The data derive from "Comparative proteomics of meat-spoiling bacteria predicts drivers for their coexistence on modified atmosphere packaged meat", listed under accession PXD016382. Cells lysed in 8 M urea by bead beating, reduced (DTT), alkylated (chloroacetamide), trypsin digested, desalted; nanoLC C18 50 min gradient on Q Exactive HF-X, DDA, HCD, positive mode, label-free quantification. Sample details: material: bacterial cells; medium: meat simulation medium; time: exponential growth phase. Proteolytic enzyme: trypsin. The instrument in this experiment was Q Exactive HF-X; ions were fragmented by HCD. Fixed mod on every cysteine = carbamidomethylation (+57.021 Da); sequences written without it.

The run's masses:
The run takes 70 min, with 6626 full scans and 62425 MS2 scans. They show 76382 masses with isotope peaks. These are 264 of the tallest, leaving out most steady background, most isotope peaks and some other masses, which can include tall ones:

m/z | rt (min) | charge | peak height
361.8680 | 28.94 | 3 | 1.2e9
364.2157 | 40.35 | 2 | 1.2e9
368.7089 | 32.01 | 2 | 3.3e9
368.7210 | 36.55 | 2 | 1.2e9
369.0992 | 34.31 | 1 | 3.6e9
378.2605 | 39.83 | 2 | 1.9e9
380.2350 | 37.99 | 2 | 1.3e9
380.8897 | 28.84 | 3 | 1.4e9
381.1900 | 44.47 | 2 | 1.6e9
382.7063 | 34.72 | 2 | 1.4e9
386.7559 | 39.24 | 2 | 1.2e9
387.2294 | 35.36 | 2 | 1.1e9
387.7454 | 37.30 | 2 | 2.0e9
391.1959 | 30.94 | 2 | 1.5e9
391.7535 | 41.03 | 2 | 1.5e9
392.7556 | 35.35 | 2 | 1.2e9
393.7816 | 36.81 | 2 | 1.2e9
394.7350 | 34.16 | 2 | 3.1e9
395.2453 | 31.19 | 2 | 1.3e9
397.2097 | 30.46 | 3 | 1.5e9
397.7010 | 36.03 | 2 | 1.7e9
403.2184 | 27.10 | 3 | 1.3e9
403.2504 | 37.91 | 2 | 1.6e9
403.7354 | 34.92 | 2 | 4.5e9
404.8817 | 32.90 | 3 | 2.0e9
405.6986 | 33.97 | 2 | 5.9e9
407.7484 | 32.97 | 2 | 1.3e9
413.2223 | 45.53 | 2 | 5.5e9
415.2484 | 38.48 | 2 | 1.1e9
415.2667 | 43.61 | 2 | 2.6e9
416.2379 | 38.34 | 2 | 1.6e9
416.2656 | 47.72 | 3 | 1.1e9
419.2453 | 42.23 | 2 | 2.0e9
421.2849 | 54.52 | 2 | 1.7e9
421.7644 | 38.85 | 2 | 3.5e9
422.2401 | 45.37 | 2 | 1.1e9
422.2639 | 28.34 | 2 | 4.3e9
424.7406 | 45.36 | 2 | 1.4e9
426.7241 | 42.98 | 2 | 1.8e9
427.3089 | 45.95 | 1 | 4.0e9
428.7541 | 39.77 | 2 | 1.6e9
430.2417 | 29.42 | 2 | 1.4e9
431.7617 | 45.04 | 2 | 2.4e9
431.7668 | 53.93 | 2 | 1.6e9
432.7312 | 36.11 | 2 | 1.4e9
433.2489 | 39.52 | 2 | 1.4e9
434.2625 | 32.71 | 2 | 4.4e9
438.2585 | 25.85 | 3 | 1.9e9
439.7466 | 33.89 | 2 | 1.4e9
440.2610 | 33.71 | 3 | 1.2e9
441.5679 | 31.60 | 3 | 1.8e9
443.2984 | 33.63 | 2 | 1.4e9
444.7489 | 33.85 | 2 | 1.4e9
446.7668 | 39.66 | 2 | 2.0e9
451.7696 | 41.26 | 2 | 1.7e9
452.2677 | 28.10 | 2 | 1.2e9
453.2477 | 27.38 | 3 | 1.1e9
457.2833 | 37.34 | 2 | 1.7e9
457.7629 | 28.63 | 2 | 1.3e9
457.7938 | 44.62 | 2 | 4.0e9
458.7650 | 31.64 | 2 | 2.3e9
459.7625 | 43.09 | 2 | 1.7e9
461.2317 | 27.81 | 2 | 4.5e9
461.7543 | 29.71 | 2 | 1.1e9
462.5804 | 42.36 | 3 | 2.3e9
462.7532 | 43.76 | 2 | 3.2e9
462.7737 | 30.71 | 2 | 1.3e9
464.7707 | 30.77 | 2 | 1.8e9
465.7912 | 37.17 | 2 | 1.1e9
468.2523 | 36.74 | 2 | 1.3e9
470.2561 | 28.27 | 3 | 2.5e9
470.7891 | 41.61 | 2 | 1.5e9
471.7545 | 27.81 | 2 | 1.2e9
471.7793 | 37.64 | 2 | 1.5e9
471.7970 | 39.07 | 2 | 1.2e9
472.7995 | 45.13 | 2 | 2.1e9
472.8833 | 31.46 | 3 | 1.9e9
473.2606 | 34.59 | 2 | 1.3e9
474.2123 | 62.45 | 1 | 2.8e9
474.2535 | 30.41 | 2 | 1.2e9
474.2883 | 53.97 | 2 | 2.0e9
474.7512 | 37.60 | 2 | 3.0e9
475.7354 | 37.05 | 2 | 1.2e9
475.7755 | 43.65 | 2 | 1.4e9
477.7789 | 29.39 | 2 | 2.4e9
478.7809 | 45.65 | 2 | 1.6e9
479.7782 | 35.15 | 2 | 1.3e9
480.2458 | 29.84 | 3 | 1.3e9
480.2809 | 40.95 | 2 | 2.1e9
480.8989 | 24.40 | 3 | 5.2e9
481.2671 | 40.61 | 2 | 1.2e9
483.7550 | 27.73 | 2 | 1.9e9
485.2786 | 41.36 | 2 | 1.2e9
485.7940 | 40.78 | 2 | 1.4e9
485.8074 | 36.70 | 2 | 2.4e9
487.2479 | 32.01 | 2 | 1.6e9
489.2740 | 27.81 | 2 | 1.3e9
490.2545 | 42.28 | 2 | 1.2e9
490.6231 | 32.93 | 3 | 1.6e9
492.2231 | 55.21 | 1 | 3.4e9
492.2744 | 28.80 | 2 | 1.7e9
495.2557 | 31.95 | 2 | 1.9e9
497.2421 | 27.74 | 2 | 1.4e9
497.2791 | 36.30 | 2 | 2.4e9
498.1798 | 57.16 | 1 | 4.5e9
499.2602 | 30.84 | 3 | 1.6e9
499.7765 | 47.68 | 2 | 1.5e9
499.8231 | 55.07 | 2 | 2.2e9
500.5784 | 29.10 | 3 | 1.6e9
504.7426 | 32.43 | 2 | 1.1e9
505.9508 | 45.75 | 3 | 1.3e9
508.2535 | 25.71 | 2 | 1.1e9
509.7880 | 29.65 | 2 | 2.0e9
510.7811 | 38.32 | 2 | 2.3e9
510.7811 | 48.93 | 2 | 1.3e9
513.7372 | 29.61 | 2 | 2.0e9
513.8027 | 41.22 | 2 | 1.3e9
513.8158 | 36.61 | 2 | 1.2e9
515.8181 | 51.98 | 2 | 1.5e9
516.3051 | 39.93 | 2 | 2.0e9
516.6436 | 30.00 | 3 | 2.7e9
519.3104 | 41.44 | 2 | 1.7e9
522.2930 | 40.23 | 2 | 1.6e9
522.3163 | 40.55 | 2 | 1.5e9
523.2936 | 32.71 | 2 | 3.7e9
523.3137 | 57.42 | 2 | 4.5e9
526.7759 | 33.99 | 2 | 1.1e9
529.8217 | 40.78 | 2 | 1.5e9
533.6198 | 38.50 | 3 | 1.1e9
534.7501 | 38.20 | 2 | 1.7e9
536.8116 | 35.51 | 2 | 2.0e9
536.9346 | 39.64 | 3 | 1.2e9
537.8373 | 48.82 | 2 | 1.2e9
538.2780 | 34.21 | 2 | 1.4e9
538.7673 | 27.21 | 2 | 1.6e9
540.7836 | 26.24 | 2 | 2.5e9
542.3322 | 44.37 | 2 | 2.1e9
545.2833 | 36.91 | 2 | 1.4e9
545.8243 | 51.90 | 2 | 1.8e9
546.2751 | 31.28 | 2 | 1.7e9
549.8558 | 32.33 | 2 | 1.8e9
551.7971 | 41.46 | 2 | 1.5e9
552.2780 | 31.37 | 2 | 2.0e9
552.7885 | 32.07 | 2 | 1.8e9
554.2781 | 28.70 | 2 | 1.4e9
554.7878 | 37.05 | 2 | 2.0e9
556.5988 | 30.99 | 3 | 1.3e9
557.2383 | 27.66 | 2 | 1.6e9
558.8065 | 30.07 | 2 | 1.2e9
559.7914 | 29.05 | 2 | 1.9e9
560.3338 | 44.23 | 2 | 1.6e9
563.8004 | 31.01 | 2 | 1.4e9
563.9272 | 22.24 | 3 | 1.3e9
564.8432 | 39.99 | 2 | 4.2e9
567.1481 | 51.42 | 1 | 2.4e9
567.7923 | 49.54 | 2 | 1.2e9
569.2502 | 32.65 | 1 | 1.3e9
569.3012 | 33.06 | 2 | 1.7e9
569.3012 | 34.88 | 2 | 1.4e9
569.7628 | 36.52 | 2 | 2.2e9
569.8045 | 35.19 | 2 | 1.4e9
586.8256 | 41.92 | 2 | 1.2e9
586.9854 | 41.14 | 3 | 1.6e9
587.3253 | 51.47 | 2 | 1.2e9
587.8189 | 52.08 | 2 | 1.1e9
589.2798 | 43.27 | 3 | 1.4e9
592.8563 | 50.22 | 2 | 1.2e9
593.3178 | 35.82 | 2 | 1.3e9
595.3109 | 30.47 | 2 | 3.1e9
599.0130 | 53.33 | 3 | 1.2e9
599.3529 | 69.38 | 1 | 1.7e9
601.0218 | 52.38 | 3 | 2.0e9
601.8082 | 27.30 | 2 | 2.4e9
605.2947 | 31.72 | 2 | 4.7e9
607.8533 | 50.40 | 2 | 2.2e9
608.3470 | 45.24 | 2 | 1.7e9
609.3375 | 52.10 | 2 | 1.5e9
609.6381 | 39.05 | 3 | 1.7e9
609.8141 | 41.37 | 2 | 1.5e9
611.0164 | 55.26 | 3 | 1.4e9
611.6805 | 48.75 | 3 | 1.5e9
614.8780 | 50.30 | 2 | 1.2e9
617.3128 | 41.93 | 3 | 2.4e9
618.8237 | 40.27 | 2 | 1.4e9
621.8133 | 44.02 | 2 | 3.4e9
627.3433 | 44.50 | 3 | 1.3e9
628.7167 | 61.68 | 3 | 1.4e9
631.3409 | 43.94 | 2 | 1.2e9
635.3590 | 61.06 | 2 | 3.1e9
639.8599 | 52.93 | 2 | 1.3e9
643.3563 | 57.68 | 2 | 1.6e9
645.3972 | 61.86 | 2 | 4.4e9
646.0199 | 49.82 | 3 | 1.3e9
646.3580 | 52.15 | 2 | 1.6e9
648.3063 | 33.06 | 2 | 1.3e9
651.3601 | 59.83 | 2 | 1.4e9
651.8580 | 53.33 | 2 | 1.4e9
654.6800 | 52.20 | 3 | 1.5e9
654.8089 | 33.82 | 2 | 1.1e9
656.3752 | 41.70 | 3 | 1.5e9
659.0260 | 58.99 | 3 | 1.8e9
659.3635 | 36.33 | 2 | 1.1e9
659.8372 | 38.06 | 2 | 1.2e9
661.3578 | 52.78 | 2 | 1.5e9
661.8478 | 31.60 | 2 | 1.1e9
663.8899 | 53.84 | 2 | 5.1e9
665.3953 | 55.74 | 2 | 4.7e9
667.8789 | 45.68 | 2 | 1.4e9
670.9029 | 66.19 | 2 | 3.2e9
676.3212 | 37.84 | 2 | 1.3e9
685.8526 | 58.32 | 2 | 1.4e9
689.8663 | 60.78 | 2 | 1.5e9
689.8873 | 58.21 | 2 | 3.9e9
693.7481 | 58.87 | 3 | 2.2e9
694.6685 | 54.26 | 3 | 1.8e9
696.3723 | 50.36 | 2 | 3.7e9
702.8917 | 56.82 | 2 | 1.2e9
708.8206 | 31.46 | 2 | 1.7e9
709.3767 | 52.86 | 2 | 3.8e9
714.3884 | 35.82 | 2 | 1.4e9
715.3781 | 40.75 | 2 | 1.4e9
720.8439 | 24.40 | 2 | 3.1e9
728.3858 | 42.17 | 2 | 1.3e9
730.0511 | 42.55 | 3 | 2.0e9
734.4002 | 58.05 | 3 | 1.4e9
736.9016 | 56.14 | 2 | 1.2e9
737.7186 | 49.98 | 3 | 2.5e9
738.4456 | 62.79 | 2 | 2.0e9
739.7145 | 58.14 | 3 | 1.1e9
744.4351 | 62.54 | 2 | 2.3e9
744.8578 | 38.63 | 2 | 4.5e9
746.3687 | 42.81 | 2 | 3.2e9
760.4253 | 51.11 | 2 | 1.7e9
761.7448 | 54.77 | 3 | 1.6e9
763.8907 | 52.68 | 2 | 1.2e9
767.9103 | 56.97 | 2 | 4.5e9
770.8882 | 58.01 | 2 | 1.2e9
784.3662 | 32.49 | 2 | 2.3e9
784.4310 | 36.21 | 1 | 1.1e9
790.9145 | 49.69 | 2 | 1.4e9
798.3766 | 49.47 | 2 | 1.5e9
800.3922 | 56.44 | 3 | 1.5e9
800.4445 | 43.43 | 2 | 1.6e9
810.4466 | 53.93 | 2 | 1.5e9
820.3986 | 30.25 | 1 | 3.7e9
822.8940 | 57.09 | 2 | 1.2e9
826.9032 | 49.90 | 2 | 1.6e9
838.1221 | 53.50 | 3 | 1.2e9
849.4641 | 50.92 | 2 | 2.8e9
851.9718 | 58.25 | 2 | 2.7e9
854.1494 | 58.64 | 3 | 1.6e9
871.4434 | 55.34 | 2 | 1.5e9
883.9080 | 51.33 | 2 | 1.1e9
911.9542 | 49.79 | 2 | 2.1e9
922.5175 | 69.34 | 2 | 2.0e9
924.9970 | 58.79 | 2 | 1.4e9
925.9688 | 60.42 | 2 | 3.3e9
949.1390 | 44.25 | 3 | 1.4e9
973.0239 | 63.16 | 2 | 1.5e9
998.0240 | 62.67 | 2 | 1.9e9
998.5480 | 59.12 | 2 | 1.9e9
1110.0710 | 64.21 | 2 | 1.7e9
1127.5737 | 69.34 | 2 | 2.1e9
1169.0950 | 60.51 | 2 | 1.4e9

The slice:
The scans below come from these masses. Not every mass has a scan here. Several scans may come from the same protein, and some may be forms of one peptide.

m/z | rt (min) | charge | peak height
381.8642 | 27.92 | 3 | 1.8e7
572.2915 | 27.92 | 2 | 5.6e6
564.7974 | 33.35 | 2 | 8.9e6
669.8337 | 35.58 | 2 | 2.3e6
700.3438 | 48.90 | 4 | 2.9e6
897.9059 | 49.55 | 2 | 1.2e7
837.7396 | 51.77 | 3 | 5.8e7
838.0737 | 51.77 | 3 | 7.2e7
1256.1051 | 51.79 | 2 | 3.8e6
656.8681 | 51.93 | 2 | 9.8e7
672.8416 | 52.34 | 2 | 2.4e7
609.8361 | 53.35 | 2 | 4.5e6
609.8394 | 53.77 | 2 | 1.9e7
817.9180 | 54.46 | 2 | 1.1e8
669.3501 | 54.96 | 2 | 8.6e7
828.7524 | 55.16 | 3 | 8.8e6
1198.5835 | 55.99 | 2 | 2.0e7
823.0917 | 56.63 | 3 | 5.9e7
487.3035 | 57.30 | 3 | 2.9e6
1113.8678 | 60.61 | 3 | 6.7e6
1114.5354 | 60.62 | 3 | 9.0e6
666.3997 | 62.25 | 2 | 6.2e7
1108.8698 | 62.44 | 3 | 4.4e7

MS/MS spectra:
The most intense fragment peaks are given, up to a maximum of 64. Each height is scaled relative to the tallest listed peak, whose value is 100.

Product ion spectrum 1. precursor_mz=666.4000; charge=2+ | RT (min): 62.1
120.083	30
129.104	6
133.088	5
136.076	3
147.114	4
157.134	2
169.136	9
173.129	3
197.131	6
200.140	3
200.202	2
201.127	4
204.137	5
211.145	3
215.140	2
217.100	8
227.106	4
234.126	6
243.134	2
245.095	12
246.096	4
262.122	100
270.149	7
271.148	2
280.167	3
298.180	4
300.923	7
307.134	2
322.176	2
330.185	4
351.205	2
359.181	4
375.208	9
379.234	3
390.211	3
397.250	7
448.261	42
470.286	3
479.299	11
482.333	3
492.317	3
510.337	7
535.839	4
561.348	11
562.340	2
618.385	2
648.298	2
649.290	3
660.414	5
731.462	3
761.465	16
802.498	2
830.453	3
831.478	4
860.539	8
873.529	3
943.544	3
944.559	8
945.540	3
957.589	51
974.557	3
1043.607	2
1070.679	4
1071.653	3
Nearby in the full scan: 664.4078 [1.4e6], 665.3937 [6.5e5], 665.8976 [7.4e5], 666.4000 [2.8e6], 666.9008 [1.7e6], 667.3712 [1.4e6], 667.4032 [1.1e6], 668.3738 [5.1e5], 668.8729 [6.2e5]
Best hit: FNLPVTVLPFGK
Est. probability: 0.99
Other contenders: n/a
Fragment matches: F immonium (120.08), y1-H2O (129.10), y1 (147.11), internal PV-CO (169.14), internal VT-CO (173.13), internal PV (197.13), internal VT (201.13), y2 (204.14), internal LP (211.15), a2 (234.13), b2-NH3 (245.10), b2 (262.12), internal PVT-H2O (280.17), internal PVT (298.18), y3 (351.21), b3 (375.21), internal PVTV (397.25), y4 (448.26), y9-H2O²⁺ (470.29), y9²⁺ (479.30), internal PVTVL (510.34), y10²⁺ (535.84), y5 (561.35), y6 (660.41), y7 (761.47), y8 (860.54), y9 (957.59), y10 (1070.68)

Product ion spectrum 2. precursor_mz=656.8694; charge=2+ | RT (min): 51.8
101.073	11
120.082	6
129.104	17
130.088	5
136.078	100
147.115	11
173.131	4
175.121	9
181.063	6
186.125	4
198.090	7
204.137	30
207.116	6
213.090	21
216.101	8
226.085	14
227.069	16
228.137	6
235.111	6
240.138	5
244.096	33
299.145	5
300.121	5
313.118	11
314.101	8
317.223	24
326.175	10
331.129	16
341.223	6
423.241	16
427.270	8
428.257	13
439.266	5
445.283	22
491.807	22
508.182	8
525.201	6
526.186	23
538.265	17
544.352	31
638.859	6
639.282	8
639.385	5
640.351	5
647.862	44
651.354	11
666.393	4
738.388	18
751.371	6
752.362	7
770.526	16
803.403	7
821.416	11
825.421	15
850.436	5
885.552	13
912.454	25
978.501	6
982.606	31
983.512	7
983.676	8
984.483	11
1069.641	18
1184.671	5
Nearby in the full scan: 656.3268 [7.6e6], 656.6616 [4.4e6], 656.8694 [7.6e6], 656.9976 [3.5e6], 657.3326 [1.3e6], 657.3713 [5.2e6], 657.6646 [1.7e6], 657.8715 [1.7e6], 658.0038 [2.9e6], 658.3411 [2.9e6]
Best hit: QDSPDLLVQLGK
Est. probability: 0.99
Other contenders: n/a
Fragment matches: a1 (101.07), y1-H2O (129.10), y1-NH3 (130.09), y1 (147.12), y2-H2O (186.13), y2 (204.14), internal PD (213.09), a2 (216.10), b2-H2O (226.09), b2-NH3 (227.07), internal VQ (228.14), b2 (244.10), internal DSP (300.12), b3-H2O (313.12), b3-NH3 (314.10), y3 (317.22), internal PDL (326.18), b3 (331.13), internal LVQ (341.22), y4-H2O (427.27), y4-NH3 (428.26), y4 (445.28), y9²⁺ (491.81), b5-H2O (525.20), b5-NH3 (526.19), y5 (544.35), p-H2O²⁺ (647.86), internal PDLLVQ (666.39), b7-H2O (751.37), b7-NH3 (752.36), y7 (770.53), b8-H2O (850.44), y8 (885.55), b9-H2O (978.50), y9 (982.61), y10 (1069.64), y11 (1184.67)
Probably co-isolated: EKESLAYYASSSLDTFR [z=3] - y1 (175.12), y3 (423.24), y5 (651.35), y6 (738.39), b7 (821.42), y7 (825.42), y8 (912.45), b8 (984.48)

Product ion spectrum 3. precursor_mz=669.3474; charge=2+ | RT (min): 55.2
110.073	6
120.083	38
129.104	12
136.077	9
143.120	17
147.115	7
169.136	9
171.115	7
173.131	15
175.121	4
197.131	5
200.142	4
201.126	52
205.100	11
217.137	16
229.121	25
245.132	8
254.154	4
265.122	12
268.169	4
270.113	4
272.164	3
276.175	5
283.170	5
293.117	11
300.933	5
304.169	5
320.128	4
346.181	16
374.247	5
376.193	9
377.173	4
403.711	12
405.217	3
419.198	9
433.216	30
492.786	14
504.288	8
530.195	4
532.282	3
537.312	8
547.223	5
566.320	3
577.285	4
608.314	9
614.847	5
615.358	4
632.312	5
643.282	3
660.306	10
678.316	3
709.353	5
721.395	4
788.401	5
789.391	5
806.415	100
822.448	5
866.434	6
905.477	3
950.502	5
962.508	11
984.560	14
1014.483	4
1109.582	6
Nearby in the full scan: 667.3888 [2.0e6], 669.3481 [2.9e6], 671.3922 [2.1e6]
Best hit: DIFGVPGDYNLK
Est. probability: 0.99
Other contenders: n/a
Fragment matches: F immonium (120.08), y1-H2O (129.10), Y immonium (136.08), y1 (147.12), internal VP-CO (169.14), internal VP (197.13), a2 (201.13), internal FG (205.10), b2 (229.12), internal GVP (254.15), internal PGD (270.11), internal FGV (304.17), y6-H2O²⁺ (346.18), y3 (374.25), b3 (376.19), y7²⁺ (403.71), a4 (405.22), b4 (433.22), a5 (504.29), b5 (532.28), y4 (537.31), internal PGDYN (547.22), internal PGDYNL (660.31), y6 (709.35), y7-H2O (788.40), y7-NH3 (789.39), y7 (806.42), y8 (905.48), y9 (962.51), y10 (1109.58)

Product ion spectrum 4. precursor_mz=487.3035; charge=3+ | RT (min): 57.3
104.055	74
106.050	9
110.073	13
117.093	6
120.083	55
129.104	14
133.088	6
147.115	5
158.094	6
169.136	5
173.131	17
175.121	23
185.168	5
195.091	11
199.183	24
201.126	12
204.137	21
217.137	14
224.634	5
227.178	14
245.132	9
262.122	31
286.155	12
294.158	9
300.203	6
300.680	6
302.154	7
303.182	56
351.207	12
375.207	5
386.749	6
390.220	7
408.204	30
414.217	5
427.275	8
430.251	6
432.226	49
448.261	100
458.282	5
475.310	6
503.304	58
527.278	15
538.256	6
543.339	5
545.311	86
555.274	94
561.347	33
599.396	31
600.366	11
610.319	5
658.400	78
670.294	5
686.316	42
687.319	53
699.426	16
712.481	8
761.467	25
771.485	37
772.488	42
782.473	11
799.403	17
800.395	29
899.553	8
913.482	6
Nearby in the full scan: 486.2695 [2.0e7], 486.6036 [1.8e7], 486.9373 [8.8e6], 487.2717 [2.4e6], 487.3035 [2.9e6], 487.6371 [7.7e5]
Relative to scan 1, this peptide measures about 128.10 Da heavier. Shared peaks include that scan's y1, y2, y3, y4, y5 and y7. Shifted by that mass: that scan's b2 to 390.22 (b3 here), b3 to 503.30 (b4 here).
Best hit: KFNLPVTVLPFGK
Est. probability: 0.90
Other contenders: n/a
Fragment matches: F immonium (120.08), y1-H2O (129.10), y1 (147.12), y2 (204.14), y4²⁺ (224.63), b5²⁺ (300.68), internal PFG (302.15), y3 (351.21), internal FNL (375.21), b3 (390.22), y4-H2O (430.25), y4 (448.26), a4 (475.31), b4 (503.30), y5 (561.35), b6 (699.43), y7 (761.47), b7-H2O (782.47), b8 (899.55)
Probably co-isolated: HGVNFMILLEQR [z=3] - y1 (175.12), b2 (195.09), b3 (294.16), y2 (303.18), b4 (408.20), y3 (432.23), y4 (545.31), b5 (555.27), y5 (658.40), b6 (686.32), y6 (771.49), b7 (799.40)

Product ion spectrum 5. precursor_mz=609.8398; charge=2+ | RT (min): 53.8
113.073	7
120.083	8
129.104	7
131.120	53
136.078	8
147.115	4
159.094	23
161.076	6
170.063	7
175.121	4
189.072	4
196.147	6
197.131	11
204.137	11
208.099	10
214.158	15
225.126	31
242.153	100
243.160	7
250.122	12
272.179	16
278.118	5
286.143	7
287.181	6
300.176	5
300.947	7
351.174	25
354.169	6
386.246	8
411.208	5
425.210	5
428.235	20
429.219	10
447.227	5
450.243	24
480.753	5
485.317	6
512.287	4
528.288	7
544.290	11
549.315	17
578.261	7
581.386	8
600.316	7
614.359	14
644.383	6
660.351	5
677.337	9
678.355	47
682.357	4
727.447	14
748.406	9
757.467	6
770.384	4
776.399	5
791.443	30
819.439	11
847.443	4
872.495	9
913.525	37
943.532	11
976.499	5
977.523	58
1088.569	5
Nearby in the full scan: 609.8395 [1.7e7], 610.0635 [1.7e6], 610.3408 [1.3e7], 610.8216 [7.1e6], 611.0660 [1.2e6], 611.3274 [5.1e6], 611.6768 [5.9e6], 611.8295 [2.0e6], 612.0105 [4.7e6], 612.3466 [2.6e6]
Best hit: LQWIEVVM[+15.9949]GK
Est. probability: 0.99
Other contenders: n/a
Fragment matches: y1-H2O (129.10), y1 (147.12), W immonium (159.09), y2 (204.14), a2 (214.16), b2-NH3 (225.13), b2 (242.15), internal WI-CO (272.18), internal WI (300.18), y3 (351.17), y4-CH4SO (386.25), b3-NH3 (411.21), b3 (428.24), internal WIE (429.22), y4 (450.24), y8-NH3²⁺ (480.75), y5-CH4SO (485.32), internal WIEV (528.29), y9-H2O²⁺ (544.29), y5 (549.32), y6-CH4SO (614.36), y6-H2O (660.35), y6 (678.36), y7-CH4SO (727.45), y7 (791.44), y8-CH4SO (913.53), y8 (977.52)
Probably co-isolated: NYADLAADLVR [z=2] - y1 (175.12), b2 (278.12), y6 (644.38), y7 (757.47), y8 (872.50), y9 (943.53)

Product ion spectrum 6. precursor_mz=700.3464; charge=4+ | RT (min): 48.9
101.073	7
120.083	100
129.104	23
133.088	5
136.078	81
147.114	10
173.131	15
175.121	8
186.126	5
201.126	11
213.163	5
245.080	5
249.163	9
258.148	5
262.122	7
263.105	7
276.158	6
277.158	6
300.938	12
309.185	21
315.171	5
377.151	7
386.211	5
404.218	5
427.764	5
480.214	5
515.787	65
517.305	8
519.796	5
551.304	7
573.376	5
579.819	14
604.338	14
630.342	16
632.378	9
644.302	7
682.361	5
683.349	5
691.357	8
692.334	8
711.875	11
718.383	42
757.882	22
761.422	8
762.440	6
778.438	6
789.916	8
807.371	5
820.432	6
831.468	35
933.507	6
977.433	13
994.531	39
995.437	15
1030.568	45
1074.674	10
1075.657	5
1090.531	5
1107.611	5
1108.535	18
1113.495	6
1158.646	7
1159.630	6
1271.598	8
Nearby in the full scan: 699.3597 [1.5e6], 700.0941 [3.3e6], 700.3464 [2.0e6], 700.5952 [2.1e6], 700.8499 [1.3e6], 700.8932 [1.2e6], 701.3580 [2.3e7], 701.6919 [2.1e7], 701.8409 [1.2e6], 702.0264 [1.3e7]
Best hit: GGFDEEDAHFIGVYTGAPTAESIKER at M+2
Est. probability: 0.90
Other contenders: n/a
Fragment matches: F immonium (120.08), Y immonium (136.08), internal SI-CO (173.13), y1 (175.12), internal SI (201.13), internal DE (245.08), internal KE (258.15), b3 (262.12), internal FD (263.11), b4 (377.15), y9²⁺ (515.79), y10²⁺ (551.30), y11²⁺ (579.82), y12²⁺ (630.34), y5 (632.38), y13²⁺ (711.88), y6 (761.42), y15²⁺ (789.92), y8 (933.51), y9 (1030.57)

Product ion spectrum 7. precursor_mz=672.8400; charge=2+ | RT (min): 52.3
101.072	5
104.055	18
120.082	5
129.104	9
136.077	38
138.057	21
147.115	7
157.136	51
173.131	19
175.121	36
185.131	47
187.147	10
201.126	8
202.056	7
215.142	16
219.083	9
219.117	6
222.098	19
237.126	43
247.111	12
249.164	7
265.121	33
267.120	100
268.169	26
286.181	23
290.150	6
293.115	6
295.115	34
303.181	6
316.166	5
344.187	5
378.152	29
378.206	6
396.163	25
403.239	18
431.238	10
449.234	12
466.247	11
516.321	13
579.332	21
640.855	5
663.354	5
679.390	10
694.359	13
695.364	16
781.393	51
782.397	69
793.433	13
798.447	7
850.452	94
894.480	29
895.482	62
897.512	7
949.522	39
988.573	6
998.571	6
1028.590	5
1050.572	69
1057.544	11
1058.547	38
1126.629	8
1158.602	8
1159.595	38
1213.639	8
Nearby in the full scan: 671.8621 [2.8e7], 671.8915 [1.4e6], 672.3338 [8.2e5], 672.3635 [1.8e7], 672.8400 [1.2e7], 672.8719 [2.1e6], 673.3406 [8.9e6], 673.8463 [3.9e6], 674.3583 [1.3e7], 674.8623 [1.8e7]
Best hit: MYTVGNYLLDR
Est. probability: 0.90
Other contenders: n/a
Fragment matches: M immonium (104.06), Y immonium (136.08), y1 (175.12), a2 (267.12), y2 (290.15), b2 (295.12), b3-H2O (378.15), b3 (396.16), y3 (403.24), y4 (516.32), y5 (679.39), y6 (793.43), y7 (850.45), y8 (949.52), y9 (1050.57), y10 (1213.64)
Probably co-isolated: ALTYLSDLYQR [z=2] - b2 (185.13), b3 (286.18), y2 (303.18), y3 (466.25), y4 (579.33), y5 (694.36), y6 (781.39), y7 (894.48), y8 (1057.54), y9 (1158.60)

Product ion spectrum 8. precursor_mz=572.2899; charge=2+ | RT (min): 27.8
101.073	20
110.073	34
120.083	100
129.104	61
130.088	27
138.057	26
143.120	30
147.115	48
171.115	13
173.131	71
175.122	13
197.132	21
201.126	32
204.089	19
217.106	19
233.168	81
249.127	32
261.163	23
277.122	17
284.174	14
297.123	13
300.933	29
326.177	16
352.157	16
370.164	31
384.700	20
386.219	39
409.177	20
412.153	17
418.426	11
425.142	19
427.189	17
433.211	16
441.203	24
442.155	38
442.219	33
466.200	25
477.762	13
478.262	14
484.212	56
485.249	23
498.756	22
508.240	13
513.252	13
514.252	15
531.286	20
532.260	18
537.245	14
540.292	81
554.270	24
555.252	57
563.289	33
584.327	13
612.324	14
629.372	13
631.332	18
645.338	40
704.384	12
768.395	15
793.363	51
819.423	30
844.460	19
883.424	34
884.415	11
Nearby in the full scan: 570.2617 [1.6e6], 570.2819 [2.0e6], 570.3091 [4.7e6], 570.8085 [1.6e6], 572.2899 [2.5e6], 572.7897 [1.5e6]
Best hit: FLDHVM[+15.9949]THK
Est. probability: 0.99
Other contenders: n/a
Fragment matches: H immonium (110.07), F immonium (120.08), y1-H2O (129.10), y1-NH3 (130.09), y1 (147.12), a2 (233.17), b2 (261.16), y2 (284.17), y6²⁺ (384.70), y7-H2O²⁺ (433.21), y7²⁺ (442.22), y8²⁺ (498.76), b4 (513.25), y4-H2O (514.25), y4 (532.26), p-CH4SO²⁺ (540.29), p-H2O²⁺ (563.29), a5 (584.33), b5 (612.32), y5 (631.33), y6 (768.40), y7-CH4SO (819.42), y7 (883.42)

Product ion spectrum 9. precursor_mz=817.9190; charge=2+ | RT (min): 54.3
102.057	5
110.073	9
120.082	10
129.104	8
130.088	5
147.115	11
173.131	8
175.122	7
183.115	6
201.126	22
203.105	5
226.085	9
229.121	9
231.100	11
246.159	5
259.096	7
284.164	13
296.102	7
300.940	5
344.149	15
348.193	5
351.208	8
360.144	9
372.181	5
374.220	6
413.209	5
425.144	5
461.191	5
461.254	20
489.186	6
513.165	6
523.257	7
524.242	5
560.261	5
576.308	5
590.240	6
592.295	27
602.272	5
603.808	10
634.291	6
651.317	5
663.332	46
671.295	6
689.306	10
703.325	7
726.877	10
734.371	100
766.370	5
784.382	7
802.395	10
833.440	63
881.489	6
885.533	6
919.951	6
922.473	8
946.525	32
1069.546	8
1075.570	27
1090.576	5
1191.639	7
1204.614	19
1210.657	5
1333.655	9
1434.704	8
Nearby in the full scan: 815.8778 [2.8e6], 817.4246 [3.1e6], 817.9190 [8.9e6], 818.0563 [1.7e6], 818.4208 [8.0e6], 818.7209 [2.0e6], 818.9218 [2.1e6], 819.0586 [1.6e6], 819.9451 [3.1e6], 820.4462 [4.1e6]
Best hit: VTTEEELVAAMSQAR
Est. probability: 0.99
Other contenders: n/a
Fragment matches: E immonium (102.06), a2 (173.13), y1 (175.12), b2-H2O (183.12), b2 (201.13), internal TT (203.11), internal TE (231.10), y2 (246.16), internal EE (259.10), b3-H2O (284.16), internal TEE (360.14), internal EEL (372.18), y3 (374.22), b4-H2O (413.21), internal TTEE (461.19), y4 (461.25), internal TEEE (489.19), b5 (560.26), y5 (592.30), y6 (663.33), b6-H2O (671.30), b6 (689.31), y7 (734.37), b7-H2O (784.38), b7 (802.40), y8 (833.44), y9 (946.53), y10 (1075.57), y11 (1204.61), y12 (1333.66), y13 (1434.70)

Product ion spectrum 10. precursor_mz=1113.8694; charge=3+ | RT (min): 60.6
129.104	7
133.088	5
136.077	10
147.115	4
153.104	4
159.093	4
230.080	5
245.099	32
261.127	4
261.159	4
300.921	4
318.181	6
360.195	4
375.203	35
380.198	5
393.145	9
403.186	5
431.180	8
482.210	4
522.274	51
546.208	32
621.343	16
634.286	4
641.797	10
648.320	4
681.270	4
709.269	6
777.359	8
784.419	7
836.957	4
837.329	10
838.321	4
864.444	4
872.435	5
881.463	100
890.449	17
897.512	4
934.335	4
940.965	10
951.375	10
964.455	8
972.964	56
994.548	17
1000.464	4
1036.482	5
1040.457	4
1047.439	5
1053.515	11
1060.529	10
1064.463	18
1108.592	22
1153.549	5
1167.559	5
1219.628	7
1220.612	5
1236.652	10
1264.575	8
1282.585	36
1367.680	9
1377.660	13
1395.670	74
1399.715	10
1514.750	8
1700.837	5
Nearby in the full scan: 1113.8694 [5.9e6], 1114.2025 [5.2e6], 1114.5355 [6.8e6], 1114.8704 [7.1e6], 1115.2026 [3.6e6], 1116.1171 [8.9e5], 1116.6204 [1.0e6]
Best hit: EIHGPNELYNDIPM[+15.9949]WDYQNLPYVFGGNK
Est. probability: 0.99
Other contenders: n/a
Fragment matches: y1-H2O (129.10), Y immonium (136.08), y1 (147.12), W immonium (159.09), internal ND (230.08), internal PM[+15.9949] (245.10), internal PY (261.13), y2 (261.16), y3 (318.18), internal PYV (360.20), y4 (375.20), b3 (380.20), internal YND (393.15), internal PM[+15.9949]W (431.18), y5 (522.27), internal PM[+15.9949]WD (546.21), y6 (621.34), b11²⁺ (641.80), b6 (648.32), internal PM[+15.9949]WDY (709.27), b7 (777.36), internal PM[+15.9949]WDYQ (837.33), y8-NH3 (864.44), b8-H2O (872.44), y8 (881.46), b8 (890.45), y16-CH4SO²⁺ (940.97), y16-NH3²⁺ (964.46), y16²⁺ (972.96), y9 (994.55), b9-NH3 (1036.48), b9 (1053.52), y10 (1108.59), b10 (1167.56), y11-NH3 (1219.63), y11 (1236.65), b11-H2O (1264.58), b11 (1282.59), a12 (1367.68), b12-H2O (1377.66), b12 (1395.67), y12 (1399.72), y13 (1514.75), y14 (1700.84)

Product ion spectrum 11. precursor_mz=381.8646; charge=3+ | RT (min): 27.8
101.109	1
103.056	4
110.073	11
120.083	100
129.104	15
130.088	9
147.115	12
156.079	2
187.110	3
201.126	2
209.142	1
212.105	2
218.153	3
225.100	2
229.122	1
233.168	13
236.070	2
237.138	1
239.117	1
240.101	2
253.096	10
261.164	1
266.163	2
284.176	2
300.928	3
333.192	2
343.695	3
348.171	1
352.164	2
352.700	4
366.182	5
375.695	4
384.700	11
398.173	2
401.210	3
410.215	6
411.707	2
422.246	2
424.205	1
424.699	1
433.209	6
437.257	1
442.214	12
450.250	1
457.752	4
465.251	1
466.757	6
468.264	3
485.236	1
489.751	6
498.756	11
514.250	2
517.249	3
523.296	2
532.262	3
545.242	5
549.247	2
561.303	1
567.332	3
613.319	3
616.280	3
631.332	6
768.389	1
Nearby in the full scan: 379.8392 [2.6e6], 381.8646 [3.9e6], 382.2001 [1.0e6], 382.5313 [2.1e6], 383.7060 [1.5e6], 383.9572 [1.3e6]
The same neutral mass as scan 8, in a different charge state and at about the same time. Shared peaks include that scan's y1, y2, y4, y5, y6, y6²⁺, y7²⁺ and y8²⁺.
Best hit: FLDHVM[+15.9949]THK
Est. probability: 0.99
Other contenders: n/a
Fragment matches: K immonium (101.11), H immonium (110.07), F immonium (120.08), y1-H2O (129.10), y1-NH3 (130.09), y1 (147.12), internal LD-CO (201.13), internal HV-CO (209.14), internal DH-CO (225.10), internal LD (229.12), a2 (233.17), internal HV (237.14), internal TH (239.12), internal DH (253.10), b2 (261.16), y2-H2O (266.16), y2 (284.18), internal DHV (352.16), y6-CH4SO²⁺ (352.70), internal LDH (366.18), y6-H2O²⁺ (375.70), y6²⁺ (384.70), y7-CH4SO²⁺ (410.22), y7-H2O²⁺ (433.21), y7²⁺ (442.21), internal LDHV (465.25), y8-CH4SO²⁺ (466.76), y4-CH4SO (468.26), y8-H2O²⁺ (489.75), y8²⁺ (498.76), y4-H2O (514.25), y4 (532.26), y5-CH4SO (567.33), y5-H2O (613.32), y5 (631.33), y6 (768.39)

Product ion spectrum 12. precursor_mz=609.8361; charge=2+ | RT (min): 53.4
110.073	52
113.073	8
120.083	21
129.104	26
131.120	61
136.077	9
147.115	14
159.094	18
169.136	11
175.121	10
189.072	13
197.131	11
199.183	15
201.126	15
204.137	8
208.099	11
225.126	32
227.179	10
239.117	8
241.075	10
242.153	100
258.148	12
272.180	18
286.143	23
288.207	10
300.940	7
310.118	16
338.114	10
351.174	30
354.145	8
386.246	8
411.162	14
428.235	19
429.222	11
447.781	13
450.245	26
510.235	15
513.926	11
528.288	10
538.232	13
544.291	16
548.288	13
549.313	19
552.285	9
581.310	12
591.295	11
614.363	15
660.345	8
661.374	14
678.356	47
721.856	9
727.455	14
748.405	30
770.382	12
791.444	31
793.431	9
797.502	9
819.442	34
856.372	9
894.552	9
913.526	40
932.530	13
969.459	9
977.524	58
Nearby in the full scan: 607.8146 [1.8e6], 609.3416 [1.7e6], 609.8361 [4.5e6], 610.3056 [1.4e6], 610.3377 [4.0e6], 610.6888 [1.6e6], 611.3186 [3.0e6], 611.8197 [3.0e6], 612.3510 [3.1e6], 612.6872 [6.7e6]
Same precursor as scan 5 and at about the same time. The peaks in common include that scan's y1, y2, y3, y4, y5, y6, y7 and y8.
Best hit: LQWIEVVM[+15.9949]GK
Est. probability: 0.90
Other contenders: n/a
Fragment matches: y1-H2O (129.10), y1 (147.12), W immonium (159.09), y2 (204.14), b2-NH3 (225.13), b2 (242.15), y3 (351.17), y4-CH4SO (386.25), b3 (428.24), internal WIE (429.22), y4 (450.25), internal WIEV (528.29), y9-H2O²⁺ (544.29), y5 (549.31), y6-CH4SO (614.36), y6-H2O (660.35), y6 (678.36), y7 (791.44), y8-CH4SO (913.53), y8 (977.52)

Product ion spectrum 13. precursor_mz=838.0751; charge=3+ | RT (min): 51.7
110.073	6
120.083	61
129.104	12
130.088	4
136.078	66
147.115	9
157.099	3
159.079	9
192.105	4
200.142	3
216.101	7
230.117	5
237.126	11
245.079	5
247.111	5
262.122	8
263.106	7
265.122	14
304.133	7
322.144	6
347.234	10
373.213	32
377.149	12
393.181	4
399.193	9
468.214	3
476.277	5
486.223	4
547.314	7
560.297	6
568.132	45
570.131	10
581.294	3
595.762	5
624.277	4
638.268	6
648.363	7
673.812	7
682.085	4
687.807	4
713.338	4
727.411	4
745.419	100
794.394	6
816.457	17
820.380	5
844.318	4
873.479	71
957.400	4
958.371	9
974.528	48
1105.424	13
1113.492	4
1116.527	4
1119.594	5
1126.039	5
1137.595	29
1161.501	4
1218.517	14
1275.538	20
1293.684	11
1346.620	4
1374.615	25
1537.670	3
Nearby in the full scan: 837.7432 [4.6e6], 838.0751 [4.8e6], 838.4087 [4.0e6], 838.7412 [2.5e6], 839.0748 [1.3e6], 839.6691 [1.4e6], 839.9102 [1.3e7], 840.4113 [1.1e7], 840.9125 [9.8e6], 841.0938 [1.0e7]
Best hit: GGFDEEDAHFIGVYTGAPTAESIK at M+1
Est. probability: 0.99
Other contenders: n/a
Fragment matches: H immonium (110.07), F immonium (120.08), y1-H2O (129.10), y1-NH3 (130.09), Y immonium (136.08), y1 (147.12), internal GV (157.10), internal TG (159.08), internal TGA (230.12), internal YT-CO (237.13), internal DE (245.08), internal YT-H2O (247.11), b3 (262.12), internal FD (263.11), internal YT (265.12), internal YTG-H2O (304.13), internal YTG (322.14), y3 (347.23), y7²⁺ (373.21), b4 (377.15), internal YTGA (393.18), internal PTAE (399.19), y4 (476.28), internal PTAES (486.22), y5 (547.31), y11-H2O²⁺ (560.30), b12²⁺ (638.27), y6 (648.36), b13²⁺ (687.81), y7-H2O (727.41), y7 (745.42), y8 (816.46), y9 (873.48), b9 (958.37), y10 (974.53), b10 (1105.42), y21-H2O²⁺ (1116.53), y11-H2O (1119.59), y11 (1137.60), b11 (1218.52), b12 (1275.54), y13 (1293.68), a13 (1346.62), b13 (1374.62), b14 (1537.67)

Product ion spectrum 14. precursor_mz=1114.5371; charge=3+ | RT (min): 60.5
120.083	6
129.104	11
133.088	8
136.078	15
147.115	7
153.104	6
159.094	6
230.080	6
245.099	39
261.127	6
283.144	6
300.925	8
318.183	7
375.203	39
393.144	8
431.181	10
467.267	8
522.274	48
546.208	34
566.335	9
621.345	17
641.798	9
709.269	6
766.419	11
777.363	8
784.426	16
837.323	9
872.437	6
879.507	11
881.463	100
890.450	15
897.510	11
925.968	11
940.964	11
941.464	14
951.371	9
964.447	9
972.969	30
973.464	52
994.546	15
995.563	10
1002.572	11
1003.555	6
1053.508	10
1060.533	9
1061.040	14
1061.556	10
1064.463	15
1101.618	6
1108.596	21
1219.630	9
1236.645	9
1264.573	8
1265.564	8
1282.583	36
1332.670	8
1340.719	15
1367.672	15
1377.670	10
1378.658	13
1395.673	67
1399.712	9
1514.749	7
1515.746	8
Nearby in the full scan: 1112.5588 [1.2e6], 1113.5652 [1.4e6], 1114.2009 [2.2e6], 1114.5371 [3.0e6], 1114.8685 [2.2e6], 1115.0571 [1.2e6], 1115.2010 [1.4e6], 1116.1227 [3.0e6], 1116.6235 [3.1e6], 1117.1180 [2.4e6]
Best hit: EIHGPNELYNDIPM[+15.9949]WDYQNLPYVFGGNK at M+2
Est. probability: 0.70
Other contenders: EIHGPNELYNDIPMW[+15.9949]DYQNLPYVFGGNK at M+2, probability 0.25
Fragment matches (top candidate): F immonium (120.08), y1-H2O (129.10), Y immonium (136.08), y1 (147.12), W immonium (159.09), internal ND (230.08), internal PM[+15.9949] (245.10), internal PY (261.13), y3 (318.18), y4 (375.20), internal YND (393.14), internal PM[+15.9949]W (431.18), y5 (522.27), internal PM[+15.9949]WD (546.21), y6 (621.35), b11²⁺ (641.80), internal PM[+15.9949]WDY (709.27), b7 (777.36), b8-H2O (872.44), y8 (881.46), b8 (890.45), y16-CH4SO²⁺ (940.96), y16-CH4SO²⁺ iso1 (941.46), y16-NH3²⁺ (964.45), y16²⁺ (972.97), y16²⁺ iso1 (973.46), y9 (994.55), b9 (1053.51), y10 (1108.60), y11-NH3 (1219.63), y11 (1236.65), b11-H2O (1264.57), b11-NH3 (1265.56), b11 (1282.58), a12 (1367.67), b12-H2O (1377.67), b12-NH3 (1378.66), b12 (1395.67), y12 (1399.71), y13 (1514.75), y13 iso1 (1515.75)

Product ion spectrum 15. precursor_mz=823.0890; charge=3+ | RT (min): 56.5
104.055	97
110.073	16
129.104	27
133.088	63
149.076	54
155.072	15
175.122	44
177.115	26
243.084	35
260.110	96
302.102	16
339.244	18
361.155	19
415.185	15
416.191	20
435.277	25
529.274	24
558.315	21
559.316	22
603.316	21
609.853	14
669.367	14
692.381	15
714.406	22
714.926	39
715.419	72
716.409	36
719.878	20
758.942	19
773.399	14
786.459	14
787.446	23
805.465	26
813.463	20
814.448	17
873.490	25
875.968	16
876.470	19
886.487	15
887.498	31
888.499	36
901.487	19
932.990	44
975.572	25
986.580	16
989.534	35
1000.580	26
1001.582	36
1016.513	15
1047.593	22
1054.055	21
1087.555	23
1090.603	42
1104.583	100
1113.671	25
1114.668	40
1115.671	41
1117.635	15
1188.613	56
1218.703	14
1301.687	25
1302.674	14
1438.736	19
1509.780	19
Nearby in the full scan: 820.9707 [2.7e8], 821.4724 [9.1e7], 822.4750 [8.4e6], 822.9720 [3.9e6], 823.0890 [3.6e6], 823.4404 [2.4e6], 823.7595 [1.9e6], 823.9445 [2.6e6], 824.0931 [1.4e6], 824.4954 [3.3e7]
Best hit: MQTEINGAIAHLTADNALAEIDR
Est. probability: 0.99
Other contenders: n/a
Fragment matches: M immonium (104.06), H immonium (110.07), y1 (175.12), b2-NH3 (243.08), b2 (260.11), b3 (361.16), internal IAHL (435.28), y5 (603.32), y6 (716.41), y13²⁺ (719.88), y7 (787.45), y17²⁺ (875.97), y17²⁺ iso1 (876.47), y8 (901.49), y18²⁺ (932.99), y19²⁺ (989.53), y9 (1016.51), y20²⁺ (1054.06), y10 (1087.56), y21²⁺ (1104.58), y11 (1188.61), y12 (1301.69), y13 (1438.74), y14 (1509.78)

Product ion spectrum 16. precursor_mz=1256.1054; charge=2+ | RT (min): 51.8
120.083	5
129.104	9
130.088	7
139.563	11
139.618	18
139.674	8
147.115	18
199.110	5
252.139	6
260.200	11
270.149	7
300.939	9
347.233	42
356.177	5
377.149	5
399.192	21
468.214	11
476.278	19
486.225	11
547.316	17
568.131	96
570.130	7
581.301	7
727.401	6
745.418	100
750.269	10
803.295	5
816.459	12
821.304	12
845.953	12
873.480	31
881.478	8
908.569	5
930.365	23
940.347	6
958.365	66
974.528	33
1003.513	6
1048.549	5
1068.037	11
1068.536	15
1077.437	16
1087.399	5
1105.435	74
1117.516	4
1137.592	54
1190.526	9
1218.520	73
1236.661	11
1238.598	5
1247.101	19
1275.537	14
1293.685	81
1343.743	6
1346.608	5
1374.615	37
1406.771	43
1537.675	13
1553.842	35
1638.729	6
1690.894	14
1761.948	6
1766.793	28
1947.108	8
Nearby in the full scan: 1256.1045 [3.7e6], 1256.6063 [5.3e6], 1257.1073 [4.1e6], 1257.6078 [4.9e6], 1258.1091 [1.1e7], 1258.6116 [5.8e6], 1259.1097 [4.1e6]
Best hit: GGFDEEDAHFIGVYTGAPTAESIK
Est. probability: 0.99
Other contenders: n/a
Fragment matches: F immonium (120.08), y1-H2O (129.10), y1-NH3 (130.09), y1 (147.12), internal PT (199.11), internal APT-H2O (252.14), y2 (260.20), internal APT (270.15), y3 (347.23), internal AHF (356.18), b4 (377.15), internal PTAE (399.19), y4 (476.28), internal PTAES (486.23), y5 (547.32), y7-H2O (727.40), y7 (745.42), b7 (750.27), b8-H2O (803.30), y8 (816.46), b8 (821.30), y16²⁺ (845.95), y9 (873.48), y17²⁺ (881.48), a9 (930.37), b9-H2O (940.35), b9 (958.37), y10 (974.53), y19²⁺ (1003.51), y20²⁺ (1068.04), y20²⁺ iso1 (1068.54), a10 (1077.44), b10 (1105.44), y11 (1137.59), a11 (1190.53), b11 (1218.52), y12 (1236.66), p-H2O²⁺ (1247.10), b12 (1275.54), y13 (1293.69), b13 (1374.62), y14 (1406.77), b14 (1537.68), y15 (1553.84), b15 (1638.73), y16 (1690.89), y17 (1761.95), b17 (1766.79)

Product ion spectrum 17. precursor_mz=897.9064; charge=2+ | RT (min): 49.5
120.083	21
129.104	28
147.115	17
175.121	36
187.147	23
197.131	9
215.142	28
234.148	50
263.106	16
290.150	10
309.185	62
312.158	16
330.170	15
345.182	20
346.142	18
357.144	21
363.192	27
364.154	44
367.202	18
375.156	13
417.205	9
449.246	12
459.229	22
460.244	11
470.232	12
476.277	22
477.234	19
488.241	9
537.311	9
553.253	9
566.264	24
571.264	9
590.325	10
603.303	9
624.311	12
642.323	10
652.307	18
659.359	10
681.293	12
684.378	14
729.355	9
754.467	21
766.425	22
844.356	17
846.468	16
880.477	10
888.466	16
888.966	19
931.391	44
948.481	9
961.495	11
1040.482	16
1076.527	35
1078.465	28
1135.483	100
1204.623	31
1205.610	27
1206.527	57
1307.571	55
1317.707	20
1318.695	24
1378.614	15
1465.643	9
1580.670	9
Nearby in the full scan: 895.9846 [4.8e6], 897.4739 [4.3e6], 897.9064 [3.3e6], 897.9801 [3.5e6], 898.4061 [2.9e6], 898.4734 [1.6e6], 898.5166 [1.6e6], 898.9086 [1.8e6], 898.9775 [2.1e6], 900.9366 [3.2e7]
Best hit: LTDSATAGFSYDFEDR
Est. probability: 0.99
Other contenders: n/a
Fragment matches: F immonium (120.08), y1 (175.12), a2 (187.15), b2-H2O (197.13), b2 (215.14), internal DF (263.11), y2 (290.15), b3-H2O (312.16), b3 (330.17), internal TDSA (375.16), b4 (417.21), a5 (460.24), b5-H2O (470.23), b5 (488.24), y4 (566.26), b7-H2O (642.32), y5 (681.29), y6 (844.36), y7 (931.39), y8 (1078.47), y9 (1135.48), y10 (1206.53), y11 (1307.57), y12 (1378.61), y13 (1465.64), y14 (1580.67)

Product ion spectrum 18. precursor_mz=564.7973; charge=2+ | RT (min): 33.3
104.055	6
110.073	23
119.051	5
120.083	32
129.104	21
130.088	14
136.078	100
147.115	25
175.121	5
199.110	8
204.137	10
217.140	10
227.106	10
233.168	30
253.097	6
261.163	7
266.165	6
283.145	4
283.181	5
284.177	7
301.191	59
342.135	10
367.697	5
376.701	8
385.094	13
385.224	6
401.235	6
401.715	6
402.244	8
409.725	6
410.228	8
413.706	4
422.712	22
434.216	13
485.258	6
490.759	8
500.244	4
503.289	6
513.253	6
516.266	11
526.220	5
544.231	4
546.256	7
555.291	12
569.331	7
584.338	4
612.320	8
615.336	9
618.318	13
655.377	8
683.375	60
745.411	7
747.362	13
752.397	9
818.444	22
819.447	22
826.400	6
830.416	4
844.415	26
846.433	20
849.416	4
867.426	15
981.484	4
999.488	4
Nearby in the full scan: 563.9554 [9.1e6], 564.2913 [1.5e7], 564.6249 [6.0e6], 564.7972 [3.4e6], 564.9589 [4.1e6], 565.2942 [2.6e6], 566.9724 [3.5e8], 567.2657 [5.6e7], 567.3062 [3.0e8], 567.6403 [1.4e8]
Best hit: FLDHVMTHK at M+1
Est. probability: 0.99
Other contenders: n/a
Fragment matches: M immonium (104.06), H immonium (110.07), F immonium (120.08), y1-H2O (129.10), y1-NH3 (130.09), y1 (147.12), a2 (233.17), b2 (261.16), y2-H2O (266.17), y2 (284.18), y6-H2O²⁺ (367.70), y6²⁺ (376.70), y3 (385.22), b7-H2O²⁺ (413.71), b7²⁺ (422.71), y7²⁺ (434.22), a4 (485.26), y8²⁺ (490.76), b4 (513.25), y4 (516.27), p-H2O²⁺ (555.29), b5 (612.32), y5 (615.34), y6 (752.40), b7-H2O (826.40), b7 (844.42), y7-H2O (849.42), y7 (867.43)

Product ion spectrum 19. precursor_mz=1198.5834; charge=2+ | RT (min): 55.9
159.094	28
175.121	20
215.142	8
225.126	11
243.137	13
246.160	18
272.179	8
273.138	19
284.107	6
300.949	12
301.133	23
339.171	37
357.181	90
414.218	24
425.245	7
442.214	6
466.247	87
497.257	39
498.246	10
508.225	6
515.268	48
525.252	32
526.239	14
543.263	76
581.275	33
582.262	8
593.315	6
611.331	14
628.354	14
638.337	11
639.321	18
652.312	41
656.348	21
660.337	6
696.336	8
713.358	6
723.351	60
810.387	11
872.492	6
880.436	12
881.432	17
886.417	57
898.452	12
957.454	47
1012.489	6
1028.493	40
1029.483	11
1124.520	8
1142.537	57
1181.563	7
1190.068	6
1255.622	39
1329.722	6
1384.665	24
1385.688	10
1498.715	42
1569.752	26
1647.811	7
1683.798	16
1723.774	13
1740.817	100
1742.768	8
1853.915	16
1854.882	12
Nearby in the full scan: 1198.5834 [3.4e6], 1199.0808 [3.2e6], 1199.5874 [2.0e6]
Best hit: ELNWIGNANELNAAYAADGYAR
Est. probability: 0.99
Other contenders: n/a
Fragment matches: W immonium (159.09), y1 (175.12), a2 (215.14), b2-H2O (225.13), b2 (243.14), y2 (246.16), internal NW-CO (273.14), internal NW (301.13), b3-H2O (339.17), b3 (357.18), internal LNW (414.22), y4 (466.25), a4 (515.27), b4-H2O (525.25), b4-NH3 (526.24), b4 (543.26), y5 (581.28), a5 (628.35), b5-H2O (638.34), b5-NH3 (639.32), y6 (652.31), b5 (656.35), y7 (723.35), b7-NH3 (810.39), b8-H2O (880.44), b8-NH3 (881.43), y8 (886.42), b8 (898.45), y9 (957.45), b9 (1012.49), y10 (1028.49), b10-NH3 (1124.52), y11 (1142.54), p-NH3²⁺ (1190.07), y12 (1255.62), y13 (1384.67), y14 (1498.72), y15 (1569.75), y16 (1683.80), y17-NH3 (1723.77), y17 (1740.82), y18 (1853.92)

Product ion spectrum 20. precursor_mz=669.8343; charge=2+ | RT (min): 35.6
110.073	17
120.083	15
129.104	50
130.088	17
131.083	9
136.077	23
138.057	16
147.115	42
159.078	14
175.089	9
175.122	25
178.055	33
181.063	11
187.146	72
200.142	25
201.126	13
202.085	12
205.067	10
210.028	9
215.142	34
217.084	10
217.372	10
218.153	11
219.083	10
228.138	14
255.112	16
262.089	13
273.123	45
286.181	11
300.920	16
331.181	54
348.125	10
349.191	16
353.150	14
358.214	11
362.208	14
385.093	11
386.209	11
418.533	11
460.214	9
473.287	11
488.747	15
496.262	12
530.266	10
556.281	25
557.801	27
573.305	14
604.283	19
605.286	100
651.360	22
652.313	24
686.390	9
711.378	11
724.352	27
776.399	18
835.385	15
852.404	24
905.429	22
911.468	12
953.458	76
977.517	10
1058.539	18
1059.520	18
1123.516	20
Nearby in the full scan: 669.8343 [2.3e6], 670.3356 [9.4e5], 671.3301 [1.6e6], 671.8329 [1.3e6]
Best hit: ASNLTQNNFW[+15.9949]K
Est. probability: 0.90
Other contenders: n/a
Fragment matches: F immonium (120.08), y1-H2O (129.10), y1-NH3 (130.09), a2 (131.08), y1 (147.12), b2 (159.08), b3-H2O (255.11), b3 (273.12), y2-H2O (331.18), y2 (349.19), a4 (358.21), b4 (386.21), y3 (496.26), y5 (724.35), y6-NH3 (835.39), y6 (852.40), y7 (953.46)

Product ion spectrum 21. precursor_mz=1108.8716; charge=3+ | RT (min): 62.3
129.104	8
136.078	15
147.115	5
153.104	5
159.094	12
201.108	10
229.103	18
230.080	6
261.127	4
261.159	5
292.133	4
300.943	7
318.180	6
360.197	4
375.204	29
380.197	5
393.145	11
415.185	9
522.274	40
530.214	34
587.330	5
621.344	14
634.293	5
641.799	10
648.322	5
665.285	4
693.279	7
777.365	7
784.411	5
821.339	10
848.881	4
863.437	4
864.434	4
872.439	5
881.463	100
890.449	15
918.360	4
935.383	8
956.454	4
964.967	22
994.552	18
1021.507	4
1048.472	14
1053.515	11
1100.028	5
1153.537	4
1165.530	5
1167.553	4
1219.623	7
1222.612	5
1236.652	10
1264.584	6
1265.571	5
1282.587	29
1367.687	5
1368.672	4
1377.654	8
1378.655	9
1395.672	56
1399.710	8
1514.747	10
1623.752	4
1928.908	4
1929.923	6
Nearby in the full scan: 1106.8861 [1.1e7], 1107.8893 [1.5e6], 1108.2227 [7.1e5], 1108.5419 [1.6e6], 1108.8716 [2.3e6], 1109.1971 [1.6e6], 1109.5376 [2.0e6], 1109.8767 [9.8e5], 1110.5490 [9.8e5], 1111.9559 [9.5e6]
Best hit: EIHGPNELYNDIPMWDYQNLPYVFGGNK at M+1
Est. probability: 0.99
Other contenders: n/a
Fragment matches: y1-H2O (129.10), Y immonium (136.08), y1 (147.12), W immonium (159.09), internal PM-CO (201.11), internal PM (229.10), internal ND (230.08), internal PY (261.13), y2 (261.16), internal YQ (292.13), y3 (318.18), internal PYV (360.20), y4 (375.20), b3 (380.20), internal YND (393.15), internal PMW (415.19), y5 (522.27), internal PMWD (530.21), y6 (621.34), b11²⁺ (641.80), b6 (648.32), internal PMWDY (693.28), b7 (777.37), y7 (784.41), internal PMWDYQ (821.34), y8-NH3 (864.43), b8-H2O (872.44), y8 (881.46), b8 (890.45), y16-NH3²⁺ (956.45), y16²⁺ (964.97), y9 (994.55), y17²⁺ (1021.51), b9 (1053.52), b19²⁺ (1165.53), b10 (1167.55), y11-NH3 (1219.62), y11 (1236.65), b11-H2O (1264.58), b11-NH3 (1265.57), b11 (1282.59), b12-H2O (1377.65), b12-NH3 (1378.66), b12 (1395.67), y12 (1399.71), y13 (1514.75), b14 (1623.75), y16 (1928.91), y16 iso1 (1929.92)

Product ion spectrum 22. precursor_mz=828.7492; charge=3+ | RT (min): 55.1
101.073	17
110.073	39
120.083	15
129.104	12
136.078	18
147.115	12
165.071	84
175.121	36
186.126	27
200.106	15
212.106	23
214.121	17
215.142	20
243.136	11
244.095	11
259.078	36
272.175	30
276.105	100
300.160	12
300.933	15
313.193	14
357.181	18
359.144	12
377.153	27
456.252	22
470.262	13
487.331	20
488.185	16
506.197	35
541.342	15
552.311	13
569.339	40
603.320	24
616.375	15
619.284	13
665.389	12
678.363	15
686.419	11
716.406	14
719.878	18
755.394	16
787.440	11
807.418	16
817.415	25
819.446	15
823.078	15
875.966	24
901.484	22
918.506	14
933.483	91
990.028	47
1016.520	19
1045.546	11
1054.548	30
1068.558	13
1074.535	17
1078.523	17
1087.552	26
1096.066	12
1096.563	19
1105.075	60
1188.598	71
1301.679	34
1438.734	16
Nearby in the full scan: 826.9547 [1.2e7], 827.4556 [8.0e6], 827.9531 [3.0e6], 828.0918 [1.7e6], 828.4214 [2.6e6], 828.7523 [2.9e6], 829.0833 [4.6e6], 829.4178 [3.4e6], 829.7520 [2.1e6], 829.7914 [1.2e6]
Relative to scan 15, this peptide measures about 16.98 Da heavier. Shared peaks include that scan's y8, y9, y10, y11, y12, y13, y13²⁺ and y17²⁺.
Best hit: M[+15.9949]QTEIN[+0.9840]GAIAHLTADNALAEIDR
Est. probability: 0.98
Other contenders: n/a
Fragment matches: Q immonium (101.07), H immonium (110.07), y1 (175.12), b2-CH4SO (212.11), internal LT (215.14), internal EI (243.14), internal N[+0.9840]GA (244.10), b2-NH3 (259.08), b2 (276.11), internal GAIA (313.19), internal IN[+0.9840]GA (357.18), b3-H2O (359.14), b3 (377.15), b4-H2O (488.19), b4 (506.20), y5 (603.32), b5 (619.28), y6 (716.41), y13²⁺ (719.88), y14²⁺ (755.39), y7 (787.44), p-CH4SO³⁺ (807.42), p-NH3³⁺ (823.08), y17²⁺ (875.97), y8 (901.48), y18²⁺ (933.48), y19²⁺ (990.03), y9 (1016.52), y20-H2O²⁺ (1045.55), y20²⁺ (1054.55), y10 (1087.55), y21-H2O²⁺ (1096.07), y21-NH3²⁺ (1096.56), y21²⁺ (1105.08), y11 (1188.60), y12 (1301.68), y13 (1438.73)

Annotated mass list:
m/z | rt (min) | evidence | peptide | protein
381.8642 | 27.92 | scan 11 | FLDHVM[+15.9949]THK | Alpha-keto-acid decarboxylase (A0AAW9JPW6)
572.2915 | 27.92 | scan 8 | FLDHVM[+15.9949]THK | Alpha-keto-acid decarboxylase (A0AAW9JPW6)
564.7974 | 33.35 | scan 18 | FLDHVMTHK at M+1 | Alpha-keto-acid decarboxylase (A0AAW9JPW6)
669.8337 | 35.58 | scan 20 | ASNLTQNNFW[+15.9949]K | Alpha-keto-acid decarboxylase (A0AAW9JPW6)
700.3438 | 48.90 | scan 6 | GGFDEEDAHFIGVYTGAPTAESIKER at M+2 | Alpha-keto-acid decarboxylase (A0AAW9JPW6)
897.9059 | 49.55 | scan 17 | LTDSATAGFSYDFEDR | Alpha-keto-acid decarboxylase (A0AAW9JPW6)
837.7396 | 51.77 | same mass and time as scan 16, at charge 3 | GGFDEEDAHFIGVYTGAPTAESIK | Alpha-keto-acid decarboxylase (A0AAW9JPW6)
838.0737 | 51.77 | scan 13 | GGFDEEDAHFIGVYTGAPTAESIK at M+1 | Alpha-keto-acid decarboxylase (A0AAW9JPW6)
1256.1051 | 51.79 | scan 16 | GGFDEEDAHFIGVYTGAPTAESIK | Alpha-keto-acid decarboxylase (A0AAW9JPW6)
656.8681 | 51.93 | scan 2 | QDSPDLLVQLGK | Alpha-keto-acid decarboxylase (A0AAW9JPW6)
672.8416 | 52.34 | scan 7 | MYTVGNYLLDR | Alpha-keto-acid decarboxylase (A0AAW9JPW6)
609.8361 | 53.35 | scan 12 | LQWIEVVM[+15.9949]GK | Alpha-keto-acid decarboxylase (A0AAW9JPW6)
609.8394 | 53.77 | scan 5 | LQWIEVVM[+15.9949]GK | Alpha-keto-acid decarboxylase (A0AAW9JPW6)
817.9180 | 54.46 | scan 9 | VTTEEELVAAMSQAR | Alpha-keto-acid decarboxylase (A0AAW9JPW6)
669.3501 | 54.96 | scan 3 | DIFGVPGDYNLK | Alpha-keto-acid decarboxylase (A0AAW9JPW6)
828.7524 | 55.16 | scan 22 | M[+15.9949]QTEIN[+0.9840]GAIAHLTADNALAEIDR | Alpha-keto-acid decarboxylase (A0AAW9JPW6)
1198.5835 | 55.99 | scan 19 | ELNWIGNANELNAAYAADGYAR | Alpha-keto-acid decarboxylase (A0AAW9JPW6)
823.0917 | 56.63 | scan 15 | MQTEINGAIAHLTADNALAEIDR | Alpha-keto-acid decarboxylase (A0AAW9JPW6)
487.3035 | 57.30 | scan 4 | KFNLPVTVLPFGK | Alpha-keto-acid decarboxylase (A0AAW9JPW6)
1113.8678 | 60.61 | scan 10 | EIHGPNELYNDIPM[+15.9949]WDYQNLPYVFGGNK | Alpha-keto-acid decarboxylase (A0AAW9JPW6)
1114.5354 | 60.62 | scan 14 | EIHGPNELYNDIPM[+15.9949]WDYQNLPYVFGGNK at M+2 (site uncertain) | Alpha-keto-acid decarboxylase (A0AAW9JPW6)
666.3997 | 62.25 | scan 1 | FNLPVTVLPFGK | Alpha-keto-acid decarboxylase (A0AAW9JPW6)
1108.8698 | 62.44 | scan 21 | EIHGPNELYNDIPMWDYQNLPYVFGGNK at M+1 | Alpha-keto-acid decarboxylase (A0AAW9JPW6)

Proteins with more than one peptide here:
- Scans 1, 2, 3, 4, 5, 6, 7, 8, 9, 10, 11, 12, 13, 14, 15, 16, 17, 18, 19, 20, 21 and 22: 15 peptides of Alpha-keto-acid decarboxylase (RAK27_02495, A0AAW9JPW6). These scans cover residues 1-11, 19-61, 126-148, 231-269, 283-298, 352-362, 465-492, 500-514 and 520-541 of its 548 residues.